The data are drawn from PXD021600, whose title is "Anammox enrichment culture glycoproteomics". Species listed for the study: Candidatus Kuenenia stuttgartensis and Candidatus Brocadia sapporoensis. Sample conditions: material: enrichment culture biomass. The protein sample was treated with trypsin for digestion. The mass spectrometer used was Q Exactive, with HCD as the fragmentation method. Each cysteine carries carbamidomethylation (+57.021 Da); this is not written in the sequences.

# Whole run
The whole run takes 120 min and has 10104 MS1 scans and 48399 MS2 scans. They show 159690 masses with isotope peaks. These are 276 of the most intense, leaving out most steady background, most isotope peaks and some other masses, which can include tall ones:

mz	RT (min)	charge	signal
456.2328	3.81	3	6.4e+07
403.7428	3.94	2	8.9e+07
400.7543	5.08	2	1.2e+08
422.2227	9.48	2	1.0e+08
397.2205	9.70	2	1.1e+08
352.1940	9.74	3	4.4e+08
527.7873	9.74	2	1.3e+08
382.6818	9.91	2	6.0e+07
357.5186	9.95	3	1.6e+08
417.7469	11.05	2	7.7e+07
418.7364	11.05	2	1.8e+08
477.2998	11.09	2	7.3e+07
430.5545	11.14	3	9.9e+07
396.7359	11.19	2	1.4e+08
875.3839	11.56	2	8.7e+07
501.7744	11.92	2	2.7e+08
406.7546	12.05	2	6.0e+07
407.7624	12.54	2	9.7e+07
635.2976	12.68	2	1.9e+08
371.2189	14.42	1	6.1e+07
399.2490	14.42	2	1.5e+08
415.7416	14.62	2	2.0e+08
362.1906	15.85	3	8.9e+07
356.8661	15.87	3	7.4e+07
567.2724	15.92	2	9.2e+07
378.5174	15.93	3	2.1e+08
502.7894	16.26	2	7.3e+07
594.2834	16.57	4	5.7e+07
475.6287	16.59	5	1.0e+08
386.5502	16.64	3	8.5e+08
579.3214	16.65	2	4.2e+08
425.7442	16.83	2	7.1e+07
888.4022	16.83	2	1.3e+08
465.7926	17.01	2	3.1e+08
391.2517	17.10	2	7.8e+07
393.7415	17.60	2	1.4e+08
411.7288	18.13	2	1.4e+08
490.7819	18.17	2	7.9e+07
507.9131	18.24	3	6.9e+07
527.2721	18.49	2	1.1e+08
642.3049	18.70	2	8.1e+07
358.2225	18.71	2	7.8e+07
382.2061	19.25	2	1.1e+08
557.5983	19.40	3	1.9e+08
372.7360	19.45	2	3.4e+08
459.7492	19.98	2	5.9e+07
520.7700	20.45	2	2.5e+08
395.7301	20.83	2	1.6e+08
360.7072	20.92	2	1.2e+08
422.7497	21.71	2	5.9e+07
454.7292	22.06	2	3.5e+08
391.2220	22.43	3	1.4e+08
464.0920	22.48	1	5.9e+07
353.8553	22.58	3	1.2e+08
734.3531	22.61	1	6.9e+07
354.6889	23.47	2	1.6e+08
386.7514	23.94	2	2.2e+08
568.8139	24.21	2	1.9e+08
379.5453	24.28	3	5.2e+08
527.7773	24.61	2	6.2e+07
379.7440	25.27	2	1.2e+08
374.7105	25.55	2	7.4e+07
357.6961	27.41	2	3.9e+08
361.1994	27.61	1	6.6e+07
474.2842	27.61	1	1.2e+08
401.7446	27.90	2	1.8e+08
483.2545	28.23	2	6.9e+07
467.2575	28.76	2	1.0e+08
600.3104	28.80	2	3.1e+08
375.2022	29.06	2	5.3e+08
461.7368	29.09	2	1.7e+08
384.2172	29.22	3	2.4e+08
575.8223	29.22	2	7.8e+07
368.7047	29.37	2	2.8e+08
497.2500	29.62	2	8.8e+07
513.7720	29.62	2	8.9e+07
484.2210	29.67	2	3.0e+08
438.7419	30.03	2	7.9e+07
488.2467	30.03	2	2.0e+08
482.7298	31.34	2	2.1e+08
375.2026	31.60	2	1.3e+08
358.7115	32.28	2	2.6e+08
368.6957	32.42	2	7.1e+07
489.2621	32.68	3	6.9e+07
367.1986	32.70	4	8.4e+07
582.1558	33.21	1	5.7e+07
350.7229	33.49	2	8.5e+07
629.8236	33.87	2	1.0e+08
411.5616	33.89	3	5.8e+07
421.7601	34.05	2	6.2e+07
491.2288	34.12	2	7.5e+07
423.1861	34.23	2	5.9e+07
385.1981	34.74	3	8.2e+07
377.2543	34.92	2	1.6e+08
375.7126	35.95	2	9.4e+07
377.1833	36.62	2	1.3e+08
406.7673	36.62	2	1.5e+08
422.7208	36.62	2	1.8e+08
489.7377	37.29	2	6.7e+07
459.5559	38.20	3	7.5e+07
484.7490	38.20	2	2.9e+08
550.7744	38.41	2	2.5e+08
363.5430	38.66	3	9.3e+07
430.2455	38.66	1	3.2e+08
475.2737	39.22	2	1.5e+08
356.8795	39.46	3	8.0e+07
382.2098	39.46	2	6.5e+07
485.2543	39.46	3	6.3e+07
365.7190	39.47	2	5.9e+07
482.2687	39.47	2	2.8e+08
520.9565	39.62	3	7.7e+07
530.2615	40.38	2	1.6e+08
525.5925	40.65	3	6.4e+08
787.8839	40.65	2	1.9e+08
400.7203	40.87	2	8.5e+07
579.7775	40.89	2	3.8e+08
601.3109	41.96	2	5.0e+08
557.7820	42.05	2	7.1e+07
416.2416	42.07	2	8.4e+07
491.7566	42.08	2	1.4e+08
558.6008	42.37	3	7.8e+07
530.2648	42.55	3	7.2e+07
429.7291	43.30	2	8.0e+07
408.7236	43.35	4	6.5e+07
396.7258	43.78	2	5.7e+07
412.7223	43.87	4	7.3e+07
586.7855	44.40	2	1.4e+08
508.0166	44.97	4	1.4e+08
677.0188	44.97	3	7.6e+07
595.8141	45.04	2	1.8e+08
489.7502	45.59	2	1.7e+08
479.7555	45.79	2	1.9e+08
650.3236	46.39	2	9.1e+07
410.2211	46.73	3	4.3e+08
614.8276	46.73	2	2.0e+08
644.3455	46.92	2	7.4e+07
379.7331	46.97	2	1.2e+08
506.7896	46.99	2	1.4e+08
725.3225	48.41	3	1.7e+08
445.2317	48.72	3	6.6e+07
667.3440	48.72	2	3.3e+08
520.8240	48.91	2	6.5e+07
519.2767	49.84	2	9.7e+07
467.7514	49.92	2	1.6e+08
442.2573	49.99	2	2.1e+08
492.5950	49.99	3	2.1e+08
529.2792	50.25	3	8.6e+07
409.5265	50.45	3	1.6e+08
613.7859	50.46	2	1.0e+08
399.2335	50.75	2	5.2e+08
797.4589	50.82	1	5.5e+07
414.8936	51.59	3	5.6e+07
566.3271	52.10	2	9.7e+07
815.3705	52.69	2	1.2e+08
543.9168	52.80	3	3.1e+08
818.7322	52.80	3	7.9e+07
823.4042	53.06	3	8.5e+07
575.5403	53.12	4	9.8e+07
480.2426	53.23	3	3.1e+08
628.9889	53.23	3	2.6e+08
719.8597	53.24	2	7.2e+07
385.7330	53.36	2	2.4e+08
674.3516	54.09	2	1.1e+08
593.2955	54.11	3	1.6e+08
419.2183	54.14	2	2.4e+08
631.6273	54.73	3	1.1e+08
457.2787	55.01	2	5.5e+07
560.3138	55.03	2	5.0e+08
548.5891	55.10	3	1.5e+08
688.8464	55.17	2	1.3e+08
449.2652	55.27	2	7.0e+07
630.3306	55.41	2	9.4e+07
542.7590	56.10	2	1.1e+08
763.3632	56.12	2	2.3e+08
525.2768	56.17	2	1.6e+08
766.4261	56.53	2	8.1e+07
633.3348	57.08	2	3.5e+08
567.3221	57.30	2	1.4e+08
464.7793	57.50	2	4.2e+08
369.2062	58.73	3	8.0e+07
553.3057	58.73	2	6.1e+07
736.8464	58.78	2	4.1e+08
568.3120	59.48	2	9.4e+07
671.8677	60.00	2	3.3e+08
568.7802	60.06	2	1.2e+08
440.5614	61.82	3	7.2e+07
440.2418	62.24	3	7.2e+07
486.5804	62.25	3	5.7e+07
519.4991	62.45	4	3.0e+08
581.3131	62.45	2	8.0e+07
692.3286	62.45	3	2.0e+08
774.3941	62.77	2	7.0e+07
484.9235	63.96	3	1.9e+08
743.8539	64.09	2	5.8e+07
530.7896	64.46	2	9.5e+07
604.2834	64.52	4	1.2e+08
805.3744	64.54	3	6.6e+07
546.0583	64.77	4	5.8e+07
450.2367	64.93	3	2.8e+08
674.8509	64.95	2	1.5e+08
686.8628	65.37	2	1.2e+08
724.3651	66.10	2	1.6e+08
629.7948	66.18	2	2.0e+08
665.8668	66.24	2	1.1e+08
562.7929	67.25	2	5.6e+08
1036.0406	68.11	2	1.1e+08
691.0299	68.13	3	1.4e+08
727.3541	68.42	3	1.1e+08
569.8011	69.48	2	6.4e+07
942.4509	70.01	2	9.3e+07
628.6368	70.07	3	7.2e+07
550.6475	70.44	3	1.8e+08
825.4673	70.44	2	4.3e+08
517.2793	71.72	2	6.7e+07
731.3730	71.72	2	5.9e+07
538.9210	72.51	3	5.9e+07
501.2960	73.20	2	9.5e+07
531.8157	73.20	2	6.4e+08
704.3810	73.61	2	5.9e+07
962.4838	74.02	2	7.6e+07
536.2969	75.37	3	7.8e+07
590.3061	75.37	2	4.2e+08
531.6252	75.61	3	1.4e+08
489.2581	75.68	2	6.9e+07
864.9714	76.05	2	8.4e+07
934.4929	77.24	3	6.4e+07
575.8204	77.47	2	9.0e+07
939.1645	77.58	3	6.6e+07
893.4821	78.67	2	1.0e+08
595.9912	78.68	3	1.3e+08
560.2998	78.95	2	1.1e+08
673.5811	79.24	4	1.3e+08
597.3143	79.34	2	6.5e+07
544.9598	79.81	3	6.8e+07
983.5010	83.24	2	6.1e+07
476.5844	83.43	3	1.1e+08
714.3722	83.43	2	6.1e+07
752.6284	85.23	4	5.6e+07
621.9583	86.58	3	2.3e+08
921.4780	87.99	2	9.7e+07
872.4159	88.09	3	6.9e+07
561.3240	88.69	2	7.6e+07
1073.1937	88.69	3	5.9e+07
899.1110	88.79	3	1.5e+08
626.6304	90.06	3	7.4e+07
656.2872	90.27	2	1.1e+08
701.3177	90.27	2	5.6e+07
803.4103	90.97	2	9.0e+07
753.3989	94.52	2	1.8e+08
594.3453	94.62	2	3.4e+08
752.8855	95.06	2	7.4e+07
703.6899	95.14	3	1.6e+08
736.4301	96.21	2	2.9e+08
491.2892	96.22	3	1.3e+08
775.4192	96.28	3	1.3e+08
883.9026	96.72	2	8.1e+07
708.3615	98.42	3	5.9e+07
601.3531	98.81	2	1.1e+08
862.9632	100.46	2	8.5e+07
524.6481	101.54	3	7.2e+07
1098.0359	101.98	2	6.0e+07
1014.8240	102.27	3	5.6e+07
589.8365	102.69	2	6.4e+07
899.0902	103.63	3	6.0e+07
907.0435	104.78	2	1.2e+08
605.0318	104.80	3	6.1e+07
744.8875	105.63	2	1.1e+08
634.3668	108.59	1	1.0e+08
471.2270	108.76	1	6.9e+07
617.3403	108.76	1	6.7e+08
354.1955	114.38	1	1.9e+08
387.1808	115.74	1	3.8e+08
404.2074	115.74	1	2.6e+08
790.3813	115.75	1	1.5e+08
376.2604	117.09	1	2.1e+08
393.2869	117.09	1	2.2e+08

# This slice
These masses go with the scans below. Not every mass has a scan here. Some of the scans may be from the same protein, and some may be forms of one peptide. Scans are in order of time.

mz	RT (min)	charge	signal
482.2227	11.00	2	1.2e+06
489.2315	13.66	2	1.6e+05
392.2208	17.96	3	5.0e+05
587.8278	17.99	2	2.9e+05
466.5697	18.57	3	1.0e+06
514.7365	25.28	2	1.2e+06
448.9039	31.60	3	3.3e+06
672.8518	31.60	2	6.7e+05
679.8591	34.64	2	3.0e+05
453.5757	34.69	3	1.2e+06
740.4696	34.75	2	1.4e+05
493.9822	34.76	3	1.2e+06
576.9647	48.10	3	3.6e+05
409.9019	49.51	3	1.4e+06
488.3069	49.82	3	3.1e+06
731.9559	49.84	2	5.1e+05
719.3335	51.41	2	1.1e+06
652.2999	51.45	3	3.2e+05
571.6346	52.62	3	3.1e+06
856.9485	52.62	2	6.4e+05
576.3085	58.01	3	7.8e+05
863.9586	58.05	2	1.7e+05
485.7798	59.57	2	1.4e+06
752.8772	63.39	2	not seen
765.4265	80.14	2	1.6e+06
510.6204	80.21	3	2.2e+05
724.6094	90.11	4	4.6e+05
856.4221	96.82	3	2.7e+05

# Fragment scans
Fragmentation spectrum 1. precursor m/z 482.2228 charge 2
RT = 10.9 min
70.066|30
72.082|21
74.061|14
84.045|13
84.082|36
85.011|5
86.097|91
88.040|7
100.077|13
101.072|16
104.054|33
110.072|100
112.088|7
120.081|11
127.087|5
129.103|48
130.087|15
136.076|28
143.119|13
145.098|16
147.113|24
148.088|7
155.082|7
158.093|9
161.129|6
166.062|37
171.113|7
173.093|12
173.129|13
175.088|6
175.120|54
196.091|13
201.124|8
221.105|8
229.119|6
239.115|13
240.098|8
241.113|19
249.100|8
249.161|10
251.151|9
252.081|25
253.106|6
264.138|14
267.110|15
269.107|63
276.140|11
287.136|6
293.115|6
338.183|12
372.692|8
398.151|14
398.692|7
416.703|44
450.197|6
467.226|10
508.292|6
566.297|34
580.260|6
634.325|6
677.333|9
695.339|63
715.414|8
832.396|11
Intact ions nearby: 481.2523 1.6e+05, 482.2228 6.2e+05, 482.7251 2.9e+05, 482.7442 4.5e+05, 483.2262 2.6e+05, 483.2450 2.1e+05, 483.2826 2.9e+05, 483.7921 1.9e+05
First choice: MHEVYER (prob. 0.99)
From: Uncharacterized protein (KsCSTR_40410, Q1Q7M7, Kuenenia stuttgartiensis)
Fragment matches: imm. H at 110.07; y5 at 695.34; b2 at 269.11; y1 at 175.12; y6²⁺ at 416.70; y4 at 566.30; imm. M at 104.05; imm. Y at 136.08; imm. V at 72.08; a2 at 241.11; int. HE at 267.11; b3 at 398.15; imm. E-H2O at 84.05; int. HE-CO at 239.12; y6 at 832.40; y3 at 467.23; y5-H2O at 677.33; y1-NH3 at 158.09; int. EV-CO at 201.12; int. HE-H2O at 249.10; imm. R-NH3 at 112.09; y2-NH3 at 287.14; int. YE at 293.12; y3-NH3 at 450.20; int. EV at 229.12

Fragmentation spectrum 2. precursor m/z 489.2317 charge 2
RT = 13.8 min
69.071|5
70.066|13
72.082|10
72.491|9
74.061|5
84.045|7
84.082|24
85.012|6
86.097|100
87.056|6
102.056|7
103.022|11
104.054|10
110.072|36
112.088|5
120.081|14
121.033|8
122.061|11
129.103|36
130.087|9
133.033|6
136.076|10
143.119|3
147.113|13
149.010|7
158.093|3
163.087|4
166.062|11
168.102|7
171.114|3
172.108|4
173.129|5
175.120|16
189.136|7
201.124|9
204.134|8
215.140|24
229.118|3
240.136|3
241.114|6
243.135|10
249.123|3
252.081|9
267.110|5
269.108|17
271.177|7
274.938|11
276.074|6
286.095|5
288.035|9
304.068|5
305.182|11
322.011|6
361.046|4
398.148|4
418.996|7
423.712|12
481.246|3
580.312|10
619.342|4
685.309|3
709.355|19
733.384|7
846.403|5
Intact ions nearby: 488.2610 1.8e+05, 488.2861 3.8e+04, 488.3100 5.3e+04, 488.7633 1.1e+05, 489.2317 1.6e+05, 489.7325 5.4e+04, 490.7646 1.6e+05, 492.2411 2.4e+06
Compared with scan 1, the neutral mass is about 14.02 Da heavier. Recurring here: that scan's b2, b3 and y1. Moved by the same mass, divided by the ion's charge: that scan's y3 to 481.25, y4 to 580.31, y5 to 709.36, y6²⁺ to 423.71.
First choice: MHEVYE(+14.02)R (prob. 0.85)
From: Uncharacterized protein (KsCSTR_40410, Q1Q7M7, Kuenenia stuttgartiensis)
Fragment matches: imm. H at 110.07; y5 at 709.36; b2 at 269.11; y1 at 175.12; y6²⁺ at 423.71; imm. V at 72.08; y4 at 580.31; imm. M at 104.05; imm. Y at 136.08; imm. E-H2O at 84.05; imm. E at 102.06; a2 at 241.11; imm. R-NH3 at 112.09; b3 at 398.15; y1-NH3 at 158.09; y3 at 481.25

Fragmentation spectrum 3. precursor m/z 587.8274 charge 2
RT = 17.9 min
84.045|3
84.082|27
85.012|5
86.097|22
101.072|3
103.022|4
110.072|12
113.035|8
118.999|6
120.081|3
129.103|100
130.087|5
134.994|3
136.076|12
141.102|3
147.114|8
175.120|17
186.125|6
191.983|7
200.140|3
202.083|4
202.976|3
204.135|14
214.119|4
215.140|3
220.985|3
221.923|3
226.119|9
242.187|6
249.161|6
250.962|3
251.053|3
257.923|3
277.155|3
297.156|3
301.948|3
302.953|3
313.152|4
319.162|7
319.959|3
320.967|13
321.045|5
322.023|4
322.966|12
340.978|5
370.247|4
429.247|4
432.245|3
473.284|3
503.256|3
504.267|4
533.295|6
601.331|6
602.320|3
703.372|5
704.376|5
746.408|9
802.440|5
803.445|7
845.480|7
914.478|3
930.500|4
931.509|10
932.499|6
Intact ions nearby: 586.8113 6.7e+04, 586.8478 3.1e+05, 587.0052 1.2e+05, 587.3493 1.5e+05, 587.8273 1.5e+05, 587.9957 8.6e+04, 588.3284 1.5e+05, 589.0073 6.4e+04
First choice: SNKVNVTIDGK (prob. 0.99)
From: Putative NAD(P) oxidoreductase, FAD-containing subunit (KsCSTR_46790, Q1PW50, Kuenenia stuttgartiensis)
Fragment matches: y1-H2O at 129.10; imm. K-NH3 at 84.08; imm. L/I at 86.10; y2 at 204.14; y7 at 746.41; y1 at 147.11; y3 at 319.16; y8 at 845.48; y5 at 533.30; y2-H2O at 186.13; y1-NH3 at 130.09; b3-NH3 at 313.15; b4 at 429.25; b2 at 202.08; y4 at 432.25

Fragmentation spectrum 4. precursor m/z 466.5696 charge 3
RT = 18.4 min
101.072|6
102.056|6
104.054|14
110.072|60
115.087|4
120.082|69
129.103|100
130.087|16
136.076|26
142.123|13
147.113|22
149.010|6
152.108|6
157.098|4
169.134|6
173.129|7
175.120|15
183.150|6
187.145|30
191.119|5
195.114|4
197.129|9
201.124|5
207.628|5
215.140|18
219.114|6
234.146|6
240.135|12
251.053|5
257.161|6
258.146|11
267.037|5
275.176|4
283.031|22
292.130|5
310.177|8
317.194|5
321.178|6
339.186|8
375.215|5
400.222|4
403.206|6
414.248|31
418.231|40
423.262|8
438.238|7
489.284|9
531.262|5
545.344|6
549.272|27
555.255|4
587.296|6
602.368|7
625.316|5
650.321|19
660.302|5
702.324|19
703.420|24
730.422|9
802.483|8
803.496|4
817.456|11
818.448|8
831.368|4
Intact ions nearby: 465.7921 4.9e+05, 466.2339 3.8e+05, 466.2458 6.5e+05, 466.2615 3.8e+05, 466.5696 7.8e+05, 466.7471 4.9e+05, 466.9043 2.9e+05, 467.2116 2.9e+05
First choice: FARPDDEKYQK at M+1 (prob. 0.99)
From: Uncharacterized protein (KsCSTR_40410, Q1Q7M7, Kuenenia stuttgartiensis)
Fragment matches: y1-H2O at 129.10; imm. F at 120.08; int. EKYQ at 549.27; imm. Y at 136.08; y1 at 147.11; b6 at 702.32; y1-NH3 at 130.09; y2-NH3 at 258.15; y5-H2O²⁺ at 339.19; y3 at 438.24; imm. Q at 101.07; imm. E at 102.06; b5 at 587.30; y2-H2O at 257.16; b2 at 219.11; b3 at 375.22; a2 at 191.12; y10²⁺ at 625.32; y2 at 275.18; b7 at 831.37

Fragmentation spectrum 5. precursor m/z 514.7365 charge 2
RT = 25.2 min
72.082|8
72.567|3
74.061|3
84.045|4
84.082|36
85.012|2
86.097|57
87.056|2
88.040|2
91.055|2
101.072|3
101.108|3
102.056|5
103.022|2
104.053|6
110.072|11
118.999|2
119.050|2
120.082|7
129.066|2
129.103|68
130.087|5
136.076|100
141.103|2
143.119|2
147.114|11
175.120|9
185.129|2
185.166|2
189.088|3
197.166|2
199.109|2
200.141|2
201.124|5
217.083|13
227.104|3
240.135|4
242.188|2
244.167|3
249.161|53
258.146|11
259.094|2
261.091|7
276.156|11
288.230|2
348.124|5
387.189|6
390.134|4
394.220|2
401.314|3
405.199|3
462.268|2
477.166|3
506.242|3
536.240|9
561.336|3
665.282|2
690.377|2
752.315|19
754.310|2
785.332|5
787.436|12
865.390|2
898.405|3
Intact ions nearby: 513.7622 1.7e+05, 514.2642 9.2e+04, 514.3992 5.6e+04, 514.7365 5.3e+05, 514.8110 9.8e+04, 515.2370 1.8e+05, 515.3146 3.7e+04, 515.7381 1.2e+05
First choice: YISEMEEK (prob. 0.99)
From: Putative NAD(P) oxidoreductase, FAD-containing subunit (KsCSTR_46790, Q1PW50, Kuenenia stuttgartiensis)
Fragment matches: imm. Y at 136.08; y1-H2O at 129.10; imm. L/I at 86.10; a2 at 249.16; imm. K-NH3 at 84.08; y6 at 752.32; int. SE at 217.08; y2 at 276.16; y2-H2O at 258.15; y1 at 147.11; y4 at 536.24; int. EM at 261.09; y3-H2O at 387.19; imm. M at 104.05; y1-NH3 at 130.09; int. IS at 201.12; imm. E at 102.06; int. SEM at 348.12; imm. E-H2O at 84.05; int. EME at 390.13; int. SE-CO at 189.09; int. SEME at 477.17; imm. K at 101.11; y3 at 405.20; int. EE at 259.09; y5 at 665.28

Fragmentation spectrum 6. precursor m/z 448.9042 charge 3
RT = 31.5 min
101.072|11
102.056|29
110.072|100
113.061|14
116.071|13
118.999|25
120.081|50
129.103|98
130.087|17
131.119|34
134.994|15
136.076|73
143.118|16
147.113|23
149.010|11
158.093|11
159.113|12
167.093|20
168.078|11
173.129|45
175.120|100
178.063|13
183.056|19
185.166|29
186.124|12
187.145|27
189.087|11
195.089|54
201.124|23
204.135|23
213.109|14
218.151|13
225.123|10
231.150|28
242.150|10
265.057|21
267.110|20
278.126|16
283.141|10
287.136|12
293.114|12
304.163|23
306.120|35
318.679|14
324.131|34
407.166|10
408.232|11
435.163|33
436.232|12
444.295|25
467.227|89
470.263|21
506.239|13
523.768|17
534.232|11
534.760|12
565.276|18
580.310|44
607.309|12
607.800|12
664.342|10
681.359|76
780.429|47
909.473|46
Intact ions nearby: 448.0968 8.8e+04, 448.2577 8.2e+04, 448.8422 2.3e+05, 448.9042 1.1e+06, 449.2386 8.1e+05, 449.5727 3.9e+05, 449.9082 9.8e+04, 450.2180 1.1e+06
First choice: LQGHEVTIYER (prob. 0.99)
From: Putative NAD(P) oxidoreductase, FAD-containing subunit (KsCSTR_46790, Q1PW50, Kuenenia stuttgartiensis)
Fragment matches: y1 at 175.12; imm. H at 110.07; y3 at 467.23; y5 at 681.36; imm. Y at 136.08; int. GH at 195.09; y6 at 780.43; y7 at 909.47; int. VT-CO at 173.13; y4 at 580.31; int. GHE-H2O at 306.12; int. GHE at 324.13; imm. E at 102.06; int. VT at 201.12; y2 at 304.16; int. GH-CO at 167.09; int. HE at 267.11; b5 at 565.28; y8²⁺ at 523.77; int. YE at 293.11; y10-H2O²⁺ at 607.31; y2-NH3 at 287.14; b4 at 436.23; y10-NH3²⁺ at 607.80; imm. Q at 101.07; y1-NH3 at 158.09; b5²⁺ at 283.14; b6 at 664.34; b2 at 242.15; b2-NH3 at 225.12

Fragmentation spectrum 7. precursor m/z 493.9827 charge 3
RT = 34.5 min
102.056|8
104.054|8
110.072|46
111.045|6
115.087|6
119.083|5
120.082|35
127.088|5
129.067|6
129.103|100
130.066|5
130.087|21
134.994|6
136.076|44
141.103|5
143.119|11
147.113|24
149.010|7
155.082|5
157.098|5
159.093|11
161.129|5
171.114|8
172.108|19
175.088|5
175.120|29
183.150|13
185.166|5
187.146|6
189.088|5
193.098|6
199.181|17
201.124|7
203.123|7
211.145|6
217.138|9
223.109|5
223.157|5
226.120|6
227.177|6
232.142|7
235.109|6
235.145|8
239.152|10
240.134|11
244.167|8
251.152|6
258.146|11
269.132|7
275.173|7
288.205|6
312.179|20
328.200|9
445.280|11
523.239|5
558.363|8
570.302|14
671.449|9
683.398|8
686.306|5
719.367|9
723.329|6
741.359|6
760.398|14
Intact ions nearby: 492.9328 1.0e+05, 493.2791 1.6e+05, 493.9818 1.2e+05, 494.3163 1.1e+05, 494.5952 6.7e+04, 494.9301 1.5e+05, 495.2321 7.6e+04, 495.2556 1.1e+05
First choice: QKVDKPILIGIQK (prob. 0.90)
From: Putative NAD(P) oxidoreductase, FAD-containing subunit (KsCSTR_46790, Q1PW50, Kuenenia stuttgartiensis)
Fragment matches: y1-H2O at 129.10; b2-H2O²⁺ at 120.08; y1 at 147.11; y1-NH3 at 130.09; y2-NH3 at 258.15; b2-NH3 at 240.13; y4 at 445.28; b2-H2O at 239.15; y6 at 671.45; y5 at 558.36; y2 at 275.17

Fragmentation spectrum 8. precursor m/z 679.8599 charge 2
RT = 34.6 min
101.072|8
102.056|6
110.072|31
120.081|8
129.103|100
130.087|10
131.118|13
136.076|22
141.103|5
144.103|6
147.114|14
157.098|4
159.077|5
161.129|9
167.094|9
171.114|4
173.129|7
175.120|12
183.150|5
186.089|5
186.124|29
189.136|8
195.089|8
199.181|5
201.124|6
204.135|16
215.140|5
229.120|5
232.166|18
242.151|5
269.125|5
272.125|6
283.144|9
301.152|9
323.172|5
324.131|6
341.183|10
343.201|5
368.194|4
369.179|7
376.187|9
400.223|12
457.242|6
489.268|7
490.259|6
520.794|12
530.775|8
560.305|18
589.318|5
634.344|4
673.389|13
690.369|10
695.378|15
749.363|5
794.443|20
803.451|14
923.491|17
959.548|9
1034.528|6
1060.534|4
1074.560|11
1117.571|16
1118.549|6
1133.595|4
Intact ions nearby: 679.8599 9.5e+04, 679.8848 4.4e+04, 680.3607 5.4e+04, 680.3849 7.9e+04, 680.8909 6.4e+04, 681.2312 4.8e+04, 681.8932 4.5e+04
Against scan 6, this peptide measures about 14.01 Da heavier. The peaks in common include that scan's b2, b5²⁺ and y1. Shifted by that mass, divided by the ion's charge: that scan's y5 to 695.38, y6 to 794.44, y7 to 923.49, y8²⁺ to 530.78.
First choice: LQGHEVTIYE(+14.02)R (prob. 0.70) / LQGHEVTIYER(+14.02) (prob. 0.20)
From: Putative NAD(P) oxidoreductase, FAD-containing subunit (KsCSTR_46790, Q1PW50, Kuenenia stuttgartiensis)
Fragment matches (first sequence): imm. H at 110.07; imm. Y at 136.08; y6 at 794.44; y7 at 923.49; y9 at 1117.57; y5 at 695.38; y1 at 175.12; y2-NH3 at 301.15; b5²⁺ at 283.14; y8²⁺ at 530.78; imm. Q at 101.07; imm. E at 102.06; int. GHE at 324.13; b2 at 242.15; y8 at 1060.53

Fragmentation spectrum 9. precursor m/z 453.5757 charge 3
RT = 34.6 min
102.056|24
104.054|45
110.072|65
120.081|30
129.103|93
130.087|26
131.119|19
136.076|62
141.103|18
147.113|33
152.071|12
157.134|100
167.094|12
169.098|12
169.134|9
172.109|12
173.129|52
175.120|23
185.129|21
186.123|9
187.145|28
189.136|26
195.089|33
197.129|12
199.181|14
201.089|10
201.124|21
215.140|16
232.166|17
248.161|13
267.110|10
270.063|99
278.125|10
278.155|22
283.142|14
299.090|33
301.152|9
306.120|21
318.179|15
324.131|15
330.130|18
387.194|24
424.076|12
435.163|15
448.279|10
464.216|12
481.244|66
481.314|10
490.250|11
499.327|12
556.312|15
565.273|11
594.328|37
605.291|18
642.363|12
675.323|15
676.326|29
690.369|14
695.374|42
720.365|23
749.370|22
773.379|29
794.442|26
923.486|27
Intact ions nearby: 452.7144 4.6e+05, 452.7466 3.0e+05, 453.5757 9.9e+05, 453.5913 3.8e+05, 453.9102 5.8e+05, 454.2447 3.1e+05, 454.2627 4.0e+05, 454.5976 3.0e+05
Relative to scan 6, this peptide measures about 14.01 Da heavier. Recurring here: scan 6's b5 and b5²⁺. Shifted by that mass: scan 6's y1 to 189.14, y2 to 318.18, y3 to 481.24, y4 to 594.33, y5 to 695.37.
First choice: LQGHEVTIYER(+14.02) (prob. 0.70) / LQGHEVTIYE(+14.02)R (prob. 0.20)
From: Putative NAD(P) oxidoreductase, FAD-containing subunit (KsCSTR_46790, Q1PW50, Kuenenia stuttgartiensis)
Fragment matches (first sequence): y3 at 481.24; imm. H at 110.07; imm. Y at 136.08; y5 at 695.37; y4 at 594.33; y7 at 923.49; y1 at 189.14; y6 at 794.44; imm. E at 102.06; int. GHE-H2O at 306.12; int. GHE at 324.13; y2 at 318.18; b5²⁺ at 283.14; y3-NH3 at 464.22; y1-NH3 at 172.11; b5 at 565.27; y2-NH3 at 301.15

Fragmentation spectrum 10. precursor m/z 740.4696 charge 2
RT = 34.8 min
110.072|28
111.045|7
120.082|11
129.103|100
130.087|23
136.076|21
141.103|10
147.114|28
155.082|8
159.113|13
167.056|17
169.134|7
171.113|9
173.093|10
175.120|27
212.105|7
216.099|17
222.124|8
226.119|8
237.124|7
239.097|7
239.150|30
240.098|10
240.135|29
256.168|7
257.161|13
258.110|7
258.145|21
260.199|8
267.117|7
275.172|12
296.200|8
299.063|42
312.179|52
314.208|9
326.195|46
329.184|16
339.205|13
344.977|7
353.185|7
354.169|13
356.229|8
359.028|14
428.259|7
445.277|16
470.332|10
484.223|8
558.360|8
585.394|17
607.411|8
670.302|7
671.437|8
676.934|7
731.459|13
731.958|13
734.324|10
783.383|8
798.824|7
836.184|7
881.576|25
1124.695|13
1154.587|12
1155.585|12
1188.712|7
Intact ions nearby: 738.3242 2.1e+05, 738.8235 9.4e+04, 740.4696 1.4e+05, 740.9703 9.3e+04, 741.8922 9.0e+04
The same neutral mass as scan 7, at another charge and at about the same time. Recurring here: that scan's y1, y2, y4, y5 and y6.
First choice: QKVDKPILIGIQK (prob. 0.99)
From: Putative NAD(P) oxidoreductase, FAD-containing subunit (KsCSTR_46790, Q1PW50, Kuenenia stuttgartiensis)
Fragment matches: y1-H2O at 129.10; b2-H2O at 239.15; b2-NH3 at 240.14; y1 at 147.11; y8 at 881.58; y1-NH3 at 130.09; y2-NH3 at 258.15; y4 at 445.28; p-NH3²⁺ at 731.96; y10 at 1124.70; p-H2O²⁺ at 731.46; b2 at 257.16; b3-NH3 at 339.21; y2 at 275.17; y5 at 558.36; y6 at 671.44; b3 at 356.23; b11-NH3 at 1188.71; y4-NH3 at 428.26

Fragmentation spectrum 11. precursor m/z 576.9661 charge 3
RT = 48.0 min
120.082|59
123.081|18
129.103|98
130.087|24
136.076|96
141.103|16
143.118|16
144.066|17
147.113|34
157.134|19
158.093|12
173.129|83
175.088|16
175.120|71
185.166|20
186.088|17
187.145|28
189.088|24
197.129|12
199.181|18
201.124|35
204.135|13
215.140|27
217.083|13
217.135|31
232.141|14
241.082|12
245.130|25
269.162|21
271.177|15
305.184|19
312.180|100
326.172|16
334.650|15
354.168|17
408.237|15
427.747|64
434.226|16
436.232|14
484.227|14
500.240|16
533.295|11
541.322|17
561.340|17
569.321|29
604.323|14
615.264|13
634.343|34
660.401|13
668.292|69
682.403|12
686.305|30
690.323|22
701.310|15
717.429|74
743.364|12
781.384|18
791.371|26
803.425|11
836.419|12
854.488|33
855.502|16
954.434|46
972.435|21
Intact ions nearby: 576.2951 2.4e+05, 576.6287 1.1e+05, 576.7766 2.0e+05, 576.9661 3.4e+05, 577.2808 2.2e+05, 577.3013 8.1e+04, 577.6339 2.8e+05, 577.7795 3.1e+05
First choice: RGQVGALEDAQW(+15.99)QVR (prob. 0.40)
From: Uncharacterized protein (KsCSTR_40410, Q1Q7M7, Kuenenia stuttgartiensis), if the peptide is right
Fragment matches: y1 at 175.12; b6 at 569.32; a6 at 541.32; y4 at 604.32; y1-NH3 at 158.09; b7 at 682.40; y6 at 803.43

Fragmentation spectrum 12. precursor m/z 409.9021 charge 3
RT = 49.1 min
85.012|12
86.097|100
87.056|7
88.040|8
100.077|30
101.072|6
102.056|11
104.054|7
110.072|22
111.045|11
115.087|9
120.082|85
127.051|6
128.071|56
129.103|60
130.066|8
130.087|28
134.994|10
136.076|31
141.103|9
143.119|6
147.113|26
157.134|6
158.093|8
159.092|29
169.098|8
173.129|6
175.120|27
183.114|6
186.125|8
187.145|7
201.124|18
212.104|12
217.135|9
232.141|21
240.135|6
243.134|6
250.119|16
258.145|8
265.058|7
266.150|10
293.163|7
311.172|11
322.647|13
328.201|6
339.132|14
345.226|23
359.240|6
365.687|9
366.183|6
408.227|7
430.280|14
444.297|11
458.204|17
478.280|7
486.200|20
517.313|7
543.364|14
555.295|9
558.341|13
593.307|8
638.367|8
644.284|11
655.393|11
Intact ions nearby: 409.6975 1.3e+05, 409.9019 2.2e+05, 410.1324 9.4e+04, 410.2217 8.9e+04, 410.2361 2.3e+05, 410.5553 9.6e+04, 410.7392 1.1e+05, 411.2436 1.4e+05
First choice: EKAPFPNVLGR (prob. 0.99)
From: Putative NAD(P) oxidoreductase, FAD-containing subunit (KsCSTR_46790, Q1PW50, Kuenenia stuttgartiensis)
Fragment matches: imm. L/I at 86.10; imm. F at 120.08; y1 at 175.12; y3 at 345.23; y2 at 232.14; y5 at 558.34; a1 at 102.06; y4 at 444.30; y6 at 655.39; b3-H2O at 311.17; b5-H2O at 555.30; y1-NH3 at 158.09; y6-NH3 at 638.37; b2 at 258.15; b4-H2O at 408.23; imm. N at 87.06; b2-H2O at 240.14; y6²⁺ at 328.20

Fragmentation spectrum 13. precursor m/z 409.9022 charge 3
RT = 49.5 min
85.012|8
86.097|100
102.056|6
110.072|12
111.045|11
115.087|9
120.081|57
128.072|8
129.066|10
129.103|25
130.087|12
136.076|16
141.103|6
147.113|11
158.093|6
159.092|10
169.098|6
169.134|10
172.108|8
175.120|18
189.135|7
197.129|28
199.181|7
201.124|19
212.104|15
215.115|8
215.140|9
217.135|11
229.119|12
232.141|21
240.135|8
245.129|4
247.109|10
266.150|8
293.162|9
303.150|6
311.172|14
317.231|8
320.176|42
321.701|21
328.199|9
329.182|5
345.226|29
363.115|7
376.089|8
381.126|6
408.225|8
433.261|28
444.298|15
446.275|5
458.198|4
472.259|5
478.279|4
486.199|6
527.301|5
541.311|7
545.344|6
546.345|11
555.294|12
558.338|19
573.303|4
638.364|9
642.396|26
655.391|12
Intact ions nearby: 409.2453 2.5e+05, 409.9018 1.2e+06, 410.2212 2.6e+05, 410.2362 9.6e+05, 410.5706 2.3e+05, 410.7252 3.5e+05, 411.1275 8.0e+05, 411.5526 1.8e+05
The same precursor as scan 12 and at about the same time. The peaks in common include scan 12's y1, y2, y3, y4, y5, y6 and y6²⁺.
First choice: EKAPFPNVLGR (prob. 0.99)
From: Putative NAD(P) oxidoreductase, FAD-containing subunit (KsCSTR_46790, Q1PW50, Kuenenia stuttgartiensis)
Fragment matches: imm. L/I at 86.10; imm. F at 120.08; y3 at 345.23; y2 at 232.14; y5 at 558.34; y1 at 175.12; y4 at 444.30; int. PN at 212.10; b3-H2O at 311.17; b5-H2O at 555.29; y6 at 655.39; int. PF-CO at 217.14; y6-NH3 at 638.36; y6²⁺ at 328.20; b4-H2O at 408.23; y2-NH3 at 215.12; b2-H2O at 240.14; y5-NH3 at 541.31; a1 at 102.06; int. AP-CO at 141.10; y1-NH3 at 158.09; int. AP at 169.10; b3 at 329.18; b5 at 573.30; int. PF at 245.13

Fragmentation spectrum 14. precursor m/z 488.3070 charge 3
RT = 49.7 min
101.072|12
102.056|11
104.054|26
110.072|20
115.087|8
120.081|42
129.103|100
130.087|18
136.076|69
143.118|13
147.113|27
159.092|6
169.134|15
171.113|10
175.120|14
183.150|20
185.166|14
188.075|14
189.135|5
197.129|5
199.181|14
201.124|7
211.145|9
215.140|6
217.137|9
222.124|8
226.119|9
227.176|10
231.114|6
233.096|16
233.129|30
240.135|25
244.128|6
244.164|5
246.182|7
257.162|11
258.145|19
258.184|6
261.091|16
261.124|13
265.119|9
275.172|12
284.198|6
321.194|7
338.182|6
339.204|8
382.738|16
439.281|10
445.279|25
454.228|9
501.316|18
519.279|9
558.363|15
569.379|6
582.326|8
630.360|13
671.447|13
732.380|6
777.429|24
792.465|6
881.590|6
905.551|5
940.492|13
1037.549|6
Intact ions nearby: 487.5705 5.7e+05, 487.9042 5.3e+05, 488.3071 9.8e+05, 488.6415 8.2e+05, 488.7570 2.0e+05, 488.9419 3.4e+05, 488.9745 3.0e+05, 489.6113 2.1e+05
Compared with scan 10, this peptide measures about 17.03 Da lighter. The peaks in common include that scan's y1, y2, y4, y5, y6 and y8. Shifted by that mass: scan 10's b2 to 240.14, b3 to 339.20.
First choice: (-17.03)-QKVDKPILIGIQK (prob. 0.99)
From: Putative NAD(P) oxidoreductase, FAD-containing subunit (KsCSTR_46790, Q1PW50, Kuenenia stuttgartiensis)
Fragment matches: y1-H2O at 129.10; y1 at 147.11; b2 at 240.14; y4 at 445.28; y2-NH3 at 258.15; y1-NH3 at 130.09; y5 at 558.36; y6 at 671.45; imm. Q at 101.07; y2 at 275.17; y2-H2O at 257.16; b4 at 454.23; b2-H2O at 222.12; b3 at 339.20; b5 at 582.33; b3-H2O at 321.19; b7 at 792.47; y8 at 881.59; int. LIG at 284.20; b8 at 905.55

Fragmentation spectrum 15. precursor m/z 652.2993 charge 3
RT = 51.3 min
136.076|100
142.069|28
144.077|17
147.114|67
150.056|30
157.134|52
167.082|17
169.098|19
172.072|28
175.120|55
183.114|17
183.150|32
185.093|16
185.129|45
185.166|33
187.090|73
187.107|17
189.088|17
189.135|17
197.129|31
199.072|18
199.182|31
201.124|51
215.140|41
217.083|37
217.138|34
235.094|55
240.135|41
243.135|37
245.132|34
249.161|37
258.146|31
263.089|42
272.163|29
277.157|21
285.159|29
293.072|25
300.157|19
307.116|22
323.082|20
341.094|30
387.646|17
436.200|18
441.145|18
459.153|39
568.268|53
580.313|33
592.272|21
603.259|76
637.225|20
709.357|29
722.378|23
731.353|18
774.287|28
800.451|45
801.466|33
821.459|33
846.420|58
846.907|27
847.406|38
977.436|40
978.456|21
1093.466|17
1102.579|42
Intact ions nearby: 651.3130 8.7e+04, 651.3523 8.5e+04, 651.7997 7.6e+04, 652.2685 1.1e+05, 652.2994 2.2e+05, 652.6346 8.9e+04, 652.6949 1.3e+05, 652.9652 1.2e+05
First choice: MMLEESEKMHEVYE(+14.02)R (prob. 0.35)
From: Uncharacterized protein (KsCSTR_40410, Q1Q7M7, Kuenenia stuttgartiensis), if the peptide is right
Fragment matches: imm. Y at 136.08; y6 at 846.42; y1 at 175.12; a2 at 235.09; b2 at 263.09; y13²⁺ M+1 at 847.41; y4 at 580.31; y5 at 709.36; y13²⁺ at 846.91

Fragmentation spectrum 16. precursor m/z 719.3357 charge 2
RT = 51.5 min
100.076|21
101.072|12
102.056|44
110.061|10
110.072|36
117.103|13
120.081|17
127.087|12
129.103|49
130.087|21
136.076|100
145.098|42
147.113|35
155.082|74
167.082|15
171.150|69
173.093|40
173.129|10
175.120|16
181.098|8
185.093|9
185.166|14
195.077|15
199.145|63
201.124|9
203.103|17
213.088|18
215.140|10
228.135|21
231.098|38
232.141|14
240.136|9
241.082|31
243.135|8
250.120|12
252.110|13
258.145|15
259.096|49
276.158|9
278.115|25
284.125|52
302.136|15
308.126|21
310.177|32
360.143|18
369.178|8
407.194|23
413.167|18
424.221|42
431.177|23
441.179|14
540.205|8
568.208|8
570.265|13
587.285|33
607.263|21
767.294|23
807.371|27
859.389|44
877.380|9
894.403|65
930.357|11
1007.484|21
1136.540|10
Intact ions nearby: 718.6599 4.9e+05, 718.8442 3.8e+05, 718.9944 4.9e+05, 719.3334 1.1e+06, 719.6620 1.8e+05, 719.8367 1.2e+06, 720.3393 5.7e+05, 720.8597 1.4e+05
First choice: ATEEISGYYNYK (prob. 0.99)
From: Uncharacterized protein (KsCSTR_40410, Q1Q7M7, Kuenenia stuttgartiensis)
Fragment matches: imm. Y at 136.08; b2-H2O at 155.08; y7 at 894.40; b3-H2O at 284.13; int. EE at 259.10; y1-H2O at 129.10; imm. E at 102.06; y3 at 424.22; a2 at 145.10; b2 at 173.09; int. TE at 231.10; y1 at 147.11; y4 at 587.29; y2 at 310.18; int. EE-H2O at 241.08; y6 at 807.37; int. YN at 278.12; b4 at 431.18; y3-NH3 at 407.19; y1-NH3 at 130.09; y8 at 1007.48; int. SGY at 308.13; int. TEE at 360.14; int. TE-H2O at 213.09; b4-H2O at 413.17; int. TE-CO at 203.10; b3 at 302.14; int. ISG at 258.15; int. YYN at 441.18; int. YN-CO at 250.12; int. EI-CO at 215.14; int. IS-CO at 173.13; y9 at 1136.54; int. IS at 201.12; y7-NH3 at 877.38; int. ISG-H2O at 240.14; int. EI at 243.14

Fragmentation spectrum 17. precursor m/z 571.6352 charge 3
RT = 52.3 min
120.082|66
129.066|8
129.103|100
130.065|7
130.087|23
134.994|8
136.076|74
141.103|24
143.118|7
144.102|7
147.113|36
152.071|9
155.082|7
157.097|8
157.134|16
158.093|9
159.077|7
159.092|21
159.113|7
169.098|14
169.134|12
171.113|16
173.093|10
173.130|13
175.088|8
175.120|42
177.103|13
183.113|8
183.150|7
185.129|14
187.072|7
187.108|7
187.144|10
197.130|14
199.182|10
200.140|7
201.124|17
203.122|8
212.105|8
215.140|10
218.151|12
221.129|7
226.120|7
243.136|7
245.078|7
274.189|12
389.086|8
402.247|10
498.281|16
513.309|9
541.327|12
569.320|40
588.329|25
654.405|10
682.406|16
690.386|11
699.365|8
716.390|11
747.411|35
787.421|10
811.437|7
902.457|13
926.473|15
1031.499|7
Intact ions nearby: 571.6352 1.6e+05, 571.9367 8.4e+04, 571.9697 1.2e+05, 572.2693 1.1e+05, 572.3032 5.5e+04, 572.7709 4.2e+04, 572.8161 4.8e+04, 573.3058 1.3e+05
First choice: RGQVGALEDAQWQVR (prob. 0.99)
From: Uncharacterized protein (KsCSTR_40410, Q1Q7M7, Kuenenia stuttgartiensis)
Fragment matches: y1 at 175.12; b6 at 569.32; y4 at 588.33; imm. W at 159.09; b7 at 682.41; b5 at 498.28; b9 at 926.47; y7 at 902.46; a6 at 541.33; y2 at 274.19; y5 at 716.39; y6 at 787.42; a7 at 654.41; y3 at 402.25; y1-NH3 at 158.09; y5-NH3 at 699.37; y8 at 1031.50; b4²⁺ at 221.13; b8 at 811.44

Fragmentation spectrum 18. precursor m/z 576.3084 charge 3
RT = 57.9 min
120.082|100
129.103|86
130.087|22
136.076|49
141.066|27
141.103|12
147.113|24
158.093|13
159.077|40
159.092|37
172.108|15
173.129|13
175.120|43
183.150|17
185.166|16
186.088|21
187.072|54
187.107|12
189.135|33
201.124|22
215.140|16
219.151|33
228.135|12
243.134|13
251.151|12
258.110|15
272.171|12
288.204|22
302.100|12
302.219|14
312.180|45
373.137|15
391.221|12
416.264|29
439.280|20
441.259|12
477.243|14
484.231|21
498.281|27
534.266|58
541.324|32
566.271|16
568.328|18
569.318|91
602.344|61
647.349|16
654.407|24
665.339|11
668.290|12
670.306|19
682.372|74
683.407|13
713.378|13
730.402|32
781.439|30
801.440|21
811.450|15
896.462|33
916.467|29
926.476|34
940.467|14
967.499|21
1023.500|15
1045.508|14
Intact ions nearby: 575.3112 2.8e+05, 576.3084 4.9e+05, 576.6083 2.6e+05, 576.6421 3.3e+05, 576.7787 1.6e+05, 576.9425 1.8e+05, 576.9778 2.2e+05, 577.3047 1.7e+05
Relative to scan 17, the neutral mass is about 14.02 Da heavier. Recurring here: that scan's b5, b6, b8 and b9. Moved by the same mass: that scan's y1 to 189.14, y2 to 288.20, y3 to 416.26, y4 to 602.34, y5 to 730.40.
First choice: RGQVGALEDAQWQVR(+14.02) (prob. 0.85)
From: Uncharacterized protein (KsCSTR_40410, Q1Q7M7, Kuenenia stuttgartiensis)
Fragment matches: b6 at 569.32; y4 at 602.34; imm. W at 159.09; b9 at 926.48; y1 at 189.14; a6 at 541.32; y5 at 730.40; y7 at 916.47; y3 at 416.26; b5 at 498.28; y2 at 288.20; y6 at 801.44; b8 at 811.45; y1-NH3 at 172.11; y8 at 1045.51; y5-NH3 at 713.38; int. VGA at 228.14; b4 at 441.26

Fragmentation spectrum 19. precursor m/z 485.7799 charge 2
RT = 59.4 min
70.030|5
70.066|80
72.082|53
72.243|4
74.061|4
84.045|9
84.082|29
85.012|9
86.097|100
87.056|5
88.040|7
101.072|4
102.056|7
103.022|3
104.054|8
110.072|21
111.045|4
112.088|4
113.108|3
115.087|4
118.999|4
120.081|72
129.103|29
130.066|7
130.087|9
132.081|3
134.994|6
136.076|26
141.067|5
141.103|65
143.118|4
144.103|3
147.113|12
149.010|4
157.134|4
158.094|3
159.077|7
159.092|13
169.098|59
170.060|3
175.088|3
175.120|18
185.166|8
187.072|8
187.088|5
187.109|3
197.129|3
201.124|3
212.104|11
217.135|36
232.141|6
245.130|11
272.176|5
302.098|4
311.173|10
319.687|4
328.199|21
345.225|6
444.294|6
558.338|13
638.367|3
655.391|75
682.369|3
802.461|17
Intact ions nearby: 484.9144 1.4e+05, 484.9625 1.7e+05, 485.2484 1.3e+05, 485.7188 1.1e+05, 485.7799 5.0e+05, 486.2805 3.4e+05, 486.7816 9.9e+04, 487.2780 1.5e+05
Compared with scan 12, this peptide measures about 257.14 Da lighter. Recurring here: that scan's y1, y2, y3, y4, y5, y6 and y6²⁺.
First choice: APFPNVLGR (prob. 0.99)
From: Putative NAD(P) oxidoreductase, FAD-containing subunit (KsCSTR_46790, Q1PW50, Kuenenia stuttgartiensis)
Fragment matches: imm. L/I at 86.10; imm. P at 70.07; y6 at 655.39; imm. F at 120.08; a2 at 141.10; b2 at 169.10; imm. V at 72.08; int. PF-CO at 217.14; y6²⁺ at 328.20; y1 at 175.12; y7 at 802.46; y5 at 558.34; int. PF at 245.13; int. PN at 212.10; int. PNV at 311.17; y4 at 444.29; y3 at 345.23; y2 at 232.14; imm. N at 87.06; y6-NH3²⁺ at 319.69; imm. R-NH3 at 112.09; y1-NH3 at 158.09; y6-NH3 at 638.37

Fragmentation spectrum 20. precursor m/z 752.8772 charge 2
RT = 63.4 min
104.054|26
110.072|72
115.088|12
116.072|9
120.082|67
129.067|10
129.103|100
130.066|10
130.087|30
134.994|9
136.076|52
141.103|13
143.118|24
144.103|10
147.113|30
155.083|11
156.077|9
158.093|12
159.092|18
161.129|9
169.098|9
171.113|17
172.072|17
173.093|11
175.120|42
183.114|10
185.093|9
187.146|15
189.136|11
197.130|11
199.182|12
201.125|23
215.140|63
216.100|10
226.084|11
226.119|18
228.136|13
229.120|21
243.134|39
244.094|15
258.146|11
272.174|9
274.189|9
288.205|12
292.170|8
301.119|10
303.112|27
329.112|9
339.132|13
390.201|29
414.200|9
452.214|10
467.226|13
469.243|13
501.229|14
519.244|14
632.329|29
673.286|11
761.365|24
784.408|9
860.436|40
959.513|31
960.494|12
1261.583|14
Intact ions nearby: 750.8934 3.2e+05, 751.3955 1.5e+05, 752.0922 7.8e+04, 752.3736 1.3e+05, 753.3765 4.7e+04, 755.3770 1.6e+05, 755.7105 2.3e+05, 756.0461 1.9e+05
First choice: LENGMVVELENEK at M+1 (prob. 0.99)
From: Putative NAD(P) oxidoreductase, FAD-containing subunit (KsCSTR_46790, Q1PW50, Kuenenia stuttgartiensis)
Fragment matches: y1-H2O at 129.10; a2 at 215.14; y7 at 860.44; b2 at 243.13; y8 at 959.51; y1-NH3 at 130.09; y1 at 147.11; y3 at 390.20; y5 at 632.33; int. NGM at 303.11; imm. M at 104.05; y6 at 761.37; y4-H2O at 501.23; y4 at 519.24; y2-H2O at 258.15; b4 at 414.20

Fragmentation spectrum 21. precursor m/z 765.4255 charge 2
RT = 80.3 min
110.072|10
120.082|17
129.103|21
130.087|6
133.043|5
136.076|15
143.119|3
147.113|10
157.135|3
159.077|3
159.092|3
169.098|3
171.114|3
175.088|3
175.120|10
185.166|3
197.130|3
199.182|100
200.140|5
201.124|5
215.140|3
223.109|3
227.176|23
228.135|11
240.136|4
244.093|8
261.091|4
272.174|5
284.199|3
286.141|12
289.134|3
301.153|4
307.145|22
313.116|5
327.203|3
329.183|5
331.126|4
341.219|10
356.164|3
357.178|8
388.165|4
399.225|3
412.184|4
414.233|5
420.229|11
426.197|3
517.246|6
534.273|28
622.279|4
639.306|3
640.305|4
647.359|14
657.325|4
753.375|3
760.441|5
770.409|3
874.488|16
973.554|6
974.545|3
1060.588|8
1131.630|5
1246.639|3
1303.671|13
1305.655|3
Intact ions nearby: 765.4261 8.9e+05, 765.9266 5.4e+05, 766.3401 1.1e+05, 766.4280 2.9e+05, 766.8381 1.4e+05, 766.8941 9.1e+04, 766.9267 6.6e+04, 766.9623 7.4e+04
First choice: IIGDASVNLINLCK (prob. 0.99)
From: Uncharacterized protein (KsCSTR_40410, Q1Q7M7, Kuenenia stuttgartiensis)
Fragment matches: a2 at 199.18; y4 at 534.27; b2 at 227.18; y2 at 307.15; y1-H2O at 129.10; y7 at 874.49; y5 at 647.36; y12 at 1303.67; int. IGD at 286.14; int. NL at 228.14; y3 at 420.23; y1 at 147.11; int. NLI at 341.22; y9 at 1060.59; int. IGDA at 357.18; int. GDA at 244.09; y4-NH3 at 517.25; y8 at 973.55; y1-NH3 at 130.09; y6 at 760.44; int. NL-CO at 200.14; y10 at 1131.63; imm. C(cam) at 133.04; int. SVN at 301.15; int. GDAS at 331.13; int. NLC at 388.17; int. AS at 159.08; int. IG-CO at 143.12; int. IG at 171.11; int. VNL at 327.20; b8 at 770.41; b3 at 284.20; y2-H2O at 289.13; b8-NH3 at 753.38; b4 at 399.23

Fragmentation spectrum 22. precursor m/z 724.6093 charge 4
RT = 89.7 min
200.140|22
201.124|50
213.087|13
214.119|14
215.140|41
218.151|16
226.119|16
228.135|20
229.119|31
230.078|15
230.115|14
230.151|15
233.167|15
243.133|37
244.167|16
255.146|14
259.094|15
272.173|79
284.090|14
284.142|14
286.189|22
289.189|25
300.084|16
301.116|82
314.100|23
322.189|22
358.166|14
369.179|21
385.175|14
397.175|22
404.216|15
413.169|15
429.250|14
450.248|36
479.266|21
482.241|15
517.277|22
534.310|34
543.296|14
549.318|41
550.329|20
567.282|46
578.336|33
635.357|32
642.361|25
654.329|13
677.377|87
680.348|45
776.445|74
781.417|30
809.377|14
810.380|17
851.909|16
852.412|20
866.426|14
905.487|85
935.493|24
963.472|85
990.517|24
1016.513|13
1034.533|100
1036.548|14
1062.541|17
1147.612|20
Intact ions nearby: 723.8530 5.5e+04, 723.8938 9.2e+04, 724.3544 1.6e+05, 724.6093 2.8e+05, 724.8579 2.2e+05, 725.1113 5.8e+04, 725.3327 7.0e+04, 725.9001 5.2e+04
First choice: SNKVNVTIDGKDYQFDTGMTIYDAAK at M+1 (prob. 0.90)
From: Putative NAD(P) oxidoreductase, FAD-containing subunit (KsCSTR_46790, Q1PW50, Kuenenia stuttgartiensis)
Fragment matches: b17²⁺ at 963.47; y2-NH3 at 201.12; y5 at 567.28; y7 at 781.42; b6 at 642.36; y3 at 289.19; y2-H2O at 200.14; y2 at 218.15; y4 at 404.22; y5²⁺ at 284.14; b5 at 543.30; b4 at 429.25

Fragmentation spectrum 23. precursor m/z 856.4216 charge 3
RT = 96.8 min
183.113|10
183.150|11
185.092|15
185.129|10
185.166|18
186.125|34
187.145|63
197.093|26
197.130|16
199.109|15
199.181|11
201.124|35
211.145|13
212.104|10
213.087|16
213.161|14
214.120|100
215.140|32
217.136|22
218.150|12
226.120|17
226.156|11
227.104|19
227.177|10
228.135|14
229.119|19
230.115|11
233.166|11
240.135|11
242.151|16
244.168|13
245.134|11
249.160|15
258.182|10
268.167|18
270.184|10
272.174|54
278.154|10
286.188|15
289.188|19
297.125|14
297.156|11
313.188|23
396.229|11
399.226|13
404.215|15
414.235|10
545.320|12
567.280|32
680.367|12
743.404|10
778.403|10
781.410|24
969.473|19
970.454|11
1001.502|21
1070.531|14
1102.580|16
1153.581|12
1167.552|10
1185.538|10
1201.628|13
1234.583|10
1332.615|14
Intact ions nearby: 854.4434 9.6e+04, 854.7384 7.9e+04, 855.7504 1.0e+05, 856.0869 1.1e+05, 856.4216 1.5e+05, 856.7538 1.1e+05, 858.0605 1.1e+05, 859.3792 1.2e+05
First choice: VNVTIDGKDYQFDTGMTIYDAAK at M+2 (prob. 0.95)
From: Putative NAD(P) oxidoreductase, FAD-containing subunit (KsCSTR_46790, Q1PW50, Kuenenia stuttgartiensis)
Fragment matches: b2 at 214.12; y2-NH3 at 201.12; a2 at 186.13; y5 at 567.28; b2-NH3 at 197.09; y7 at 781.41; b3 at 313.19; y3 at 289.19; y9 at 969.47; y4 at 404.22; y12 at 1332.62; y10 at 1070.53; y6 at 680.37; y2 at 218.15; b4-H2O at 396.23; y11 at 1185.54; y11-H2O at 1167.55; b4 at 414.24

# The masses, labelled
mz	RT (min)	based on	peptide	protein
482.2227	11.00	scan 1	MHEVYER	Uncharacterized protein (Q1Q7M7)
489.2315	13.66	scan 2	MHEVYE(+14.02)R	Uncharacterized protein (Q1Q7M7)
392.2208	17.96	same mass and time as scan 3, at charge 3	SNKVNVTIDGK	Putative NAD(P) oxidoreductase, FAD-containing subunit (Q1PW50)
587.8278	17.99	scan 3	SNKVNVTIDGK	Putative NAD(P) oxidoreductase, FAD-containing subunit (Q1PW50)
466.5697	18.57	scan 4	FARPDDEKYQK at M+1	Uncharacterized protein (Q1Q7M7)
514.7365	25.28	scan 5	YISEMEEK	Putative NAD(P) oxidoreductase, FAD-containing subunit (Q1PW50)
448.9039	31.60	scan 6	LQGHEVTIYER	Putative NAD(P) oxidoreductase, FAD-containing subunit (Q1PW50)
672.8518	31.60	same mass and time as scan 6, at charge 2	LQGHEVTIYER	Putative NAD(P) oxidoreductase, FAD-containing subunit (Q1PW50)
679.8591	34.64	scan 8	LQGHEVTIYE(+14.02)R (site uncertain)	Putative NAD(P) oxidoreductase, FAD-containing subunit (Q1PW50)
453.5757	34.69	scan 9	LQGHEVTIYER(+14.02) (site uncertain)	Putative NAD(P) oxidoreductase, FAD-containing subunit (Q1PW50)
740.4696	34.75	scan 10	QKVDKPILIGIQK	Putative NAD(P) oxidoreductase, FAD-containing subunit (Q1PW50)
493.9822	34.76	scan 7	QKVDKPILIGIQK	Putative NAD(P) oxidoreductase, FAD-containing subunit (Q1PW50)
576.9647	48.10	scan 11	RGQVGALEDAQW(+15.99)QVR (only a guess)	Uncharacterized protein (Q1Q7M7), if the peptide is right
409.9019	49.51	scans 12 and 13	EKAPFPNVLGR	Putative NAD(P) oxidoreductase, FAD-containing subunit (Q1PW50)
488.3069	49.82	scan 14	(-17.03)-QKVDKPILIGIQK	Putative NAD(P) oxidoreductase, FAD-containing subunit (Q1PW50)
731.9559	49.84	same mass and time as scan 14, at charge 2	(-17.03)-QKVDKPILIGIQK	Putative NAD(P) oxidoreductase, FAD-containing subunit (Q1PW50)
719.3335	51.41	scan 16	ATEEISGYYNYK	Uncharacterized protein (Q1Q7M7)
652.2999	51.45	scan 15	MMLEESEKMHEVYE(+14.02)R (only a guess)	Uncharacterized protein (Q1Q7M7), if the peptide is right
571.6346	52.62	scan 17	RGQVGALEDAQWQVR	Uncharacterized protein (Q1Q7M7)
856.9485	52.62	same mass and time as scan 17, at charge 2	RGQVGALEDAQWQVR	Uncharacterized protein (Q1Q7M7)
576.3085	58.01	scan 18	RGQVGALEDAQWQVR(+14.02)	Uncharacterized protein (Q1Q7M7)
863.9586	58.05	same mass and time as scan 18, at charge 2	RGQVGALEDAQWQVR(+14.02)	Uncharacterized protein (Q1Q7M7)
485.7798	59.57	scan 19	APFPNVLGR	Putative NAD(P) oxidoreductase, FAD-containing subunit (Q1PW50)
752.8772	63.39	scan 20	LENGMVVELENEK at M+1	Putative NAD(P) oxidoreductase, FAD-containing subunit (Q1PW50)
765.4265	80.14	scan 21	IIGDASVNLINLCK	Uncharacterized protein (Q1Q7M7)
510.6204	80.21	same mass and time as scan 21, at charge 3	IIGDASVNLINLCK	Uncharacterized protein (Q1Q7M7)
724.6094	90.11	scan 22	SNKVNVTIDGKDYQFDTGMTIYDAAK at M+1	Putative NAD(P) oxidoreductase, FAD-containing subunit (Q1PW50)
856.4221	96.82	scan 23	VNVTIDGKDYQFDTGMTIYDAAK at M+2	Putative NAD(P) oxidoreductase, FAD-containing subunit (Q1PW50)

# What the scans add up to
- Scans 1, 2, 4, 16, 17, 18 and 21: 5 peptides of Uncharacterized protein (KsCSTR_40410, Q1Q7M7, Kuenenia stuttgartiensis). These scans cover residues 62-73, 79-92, 98-108 and 120-141 of its 172 residues. Scans 11 and 15 may belong here too.
- Scans 3, 5, 6, 7, 8, 9, 10, 12, 13, 14, 19, 20, 22 and 23: 9 peptides of Putative NAD(P) oxidoreductase, FAD-containing subunit (KsCSTR_46790, Q1PW50, Kuenenia stuttgartiensis). These scans cover residues 2-27, 70-82, 138-148, 161-173, 175-182 and 218-228 of its 693 residues.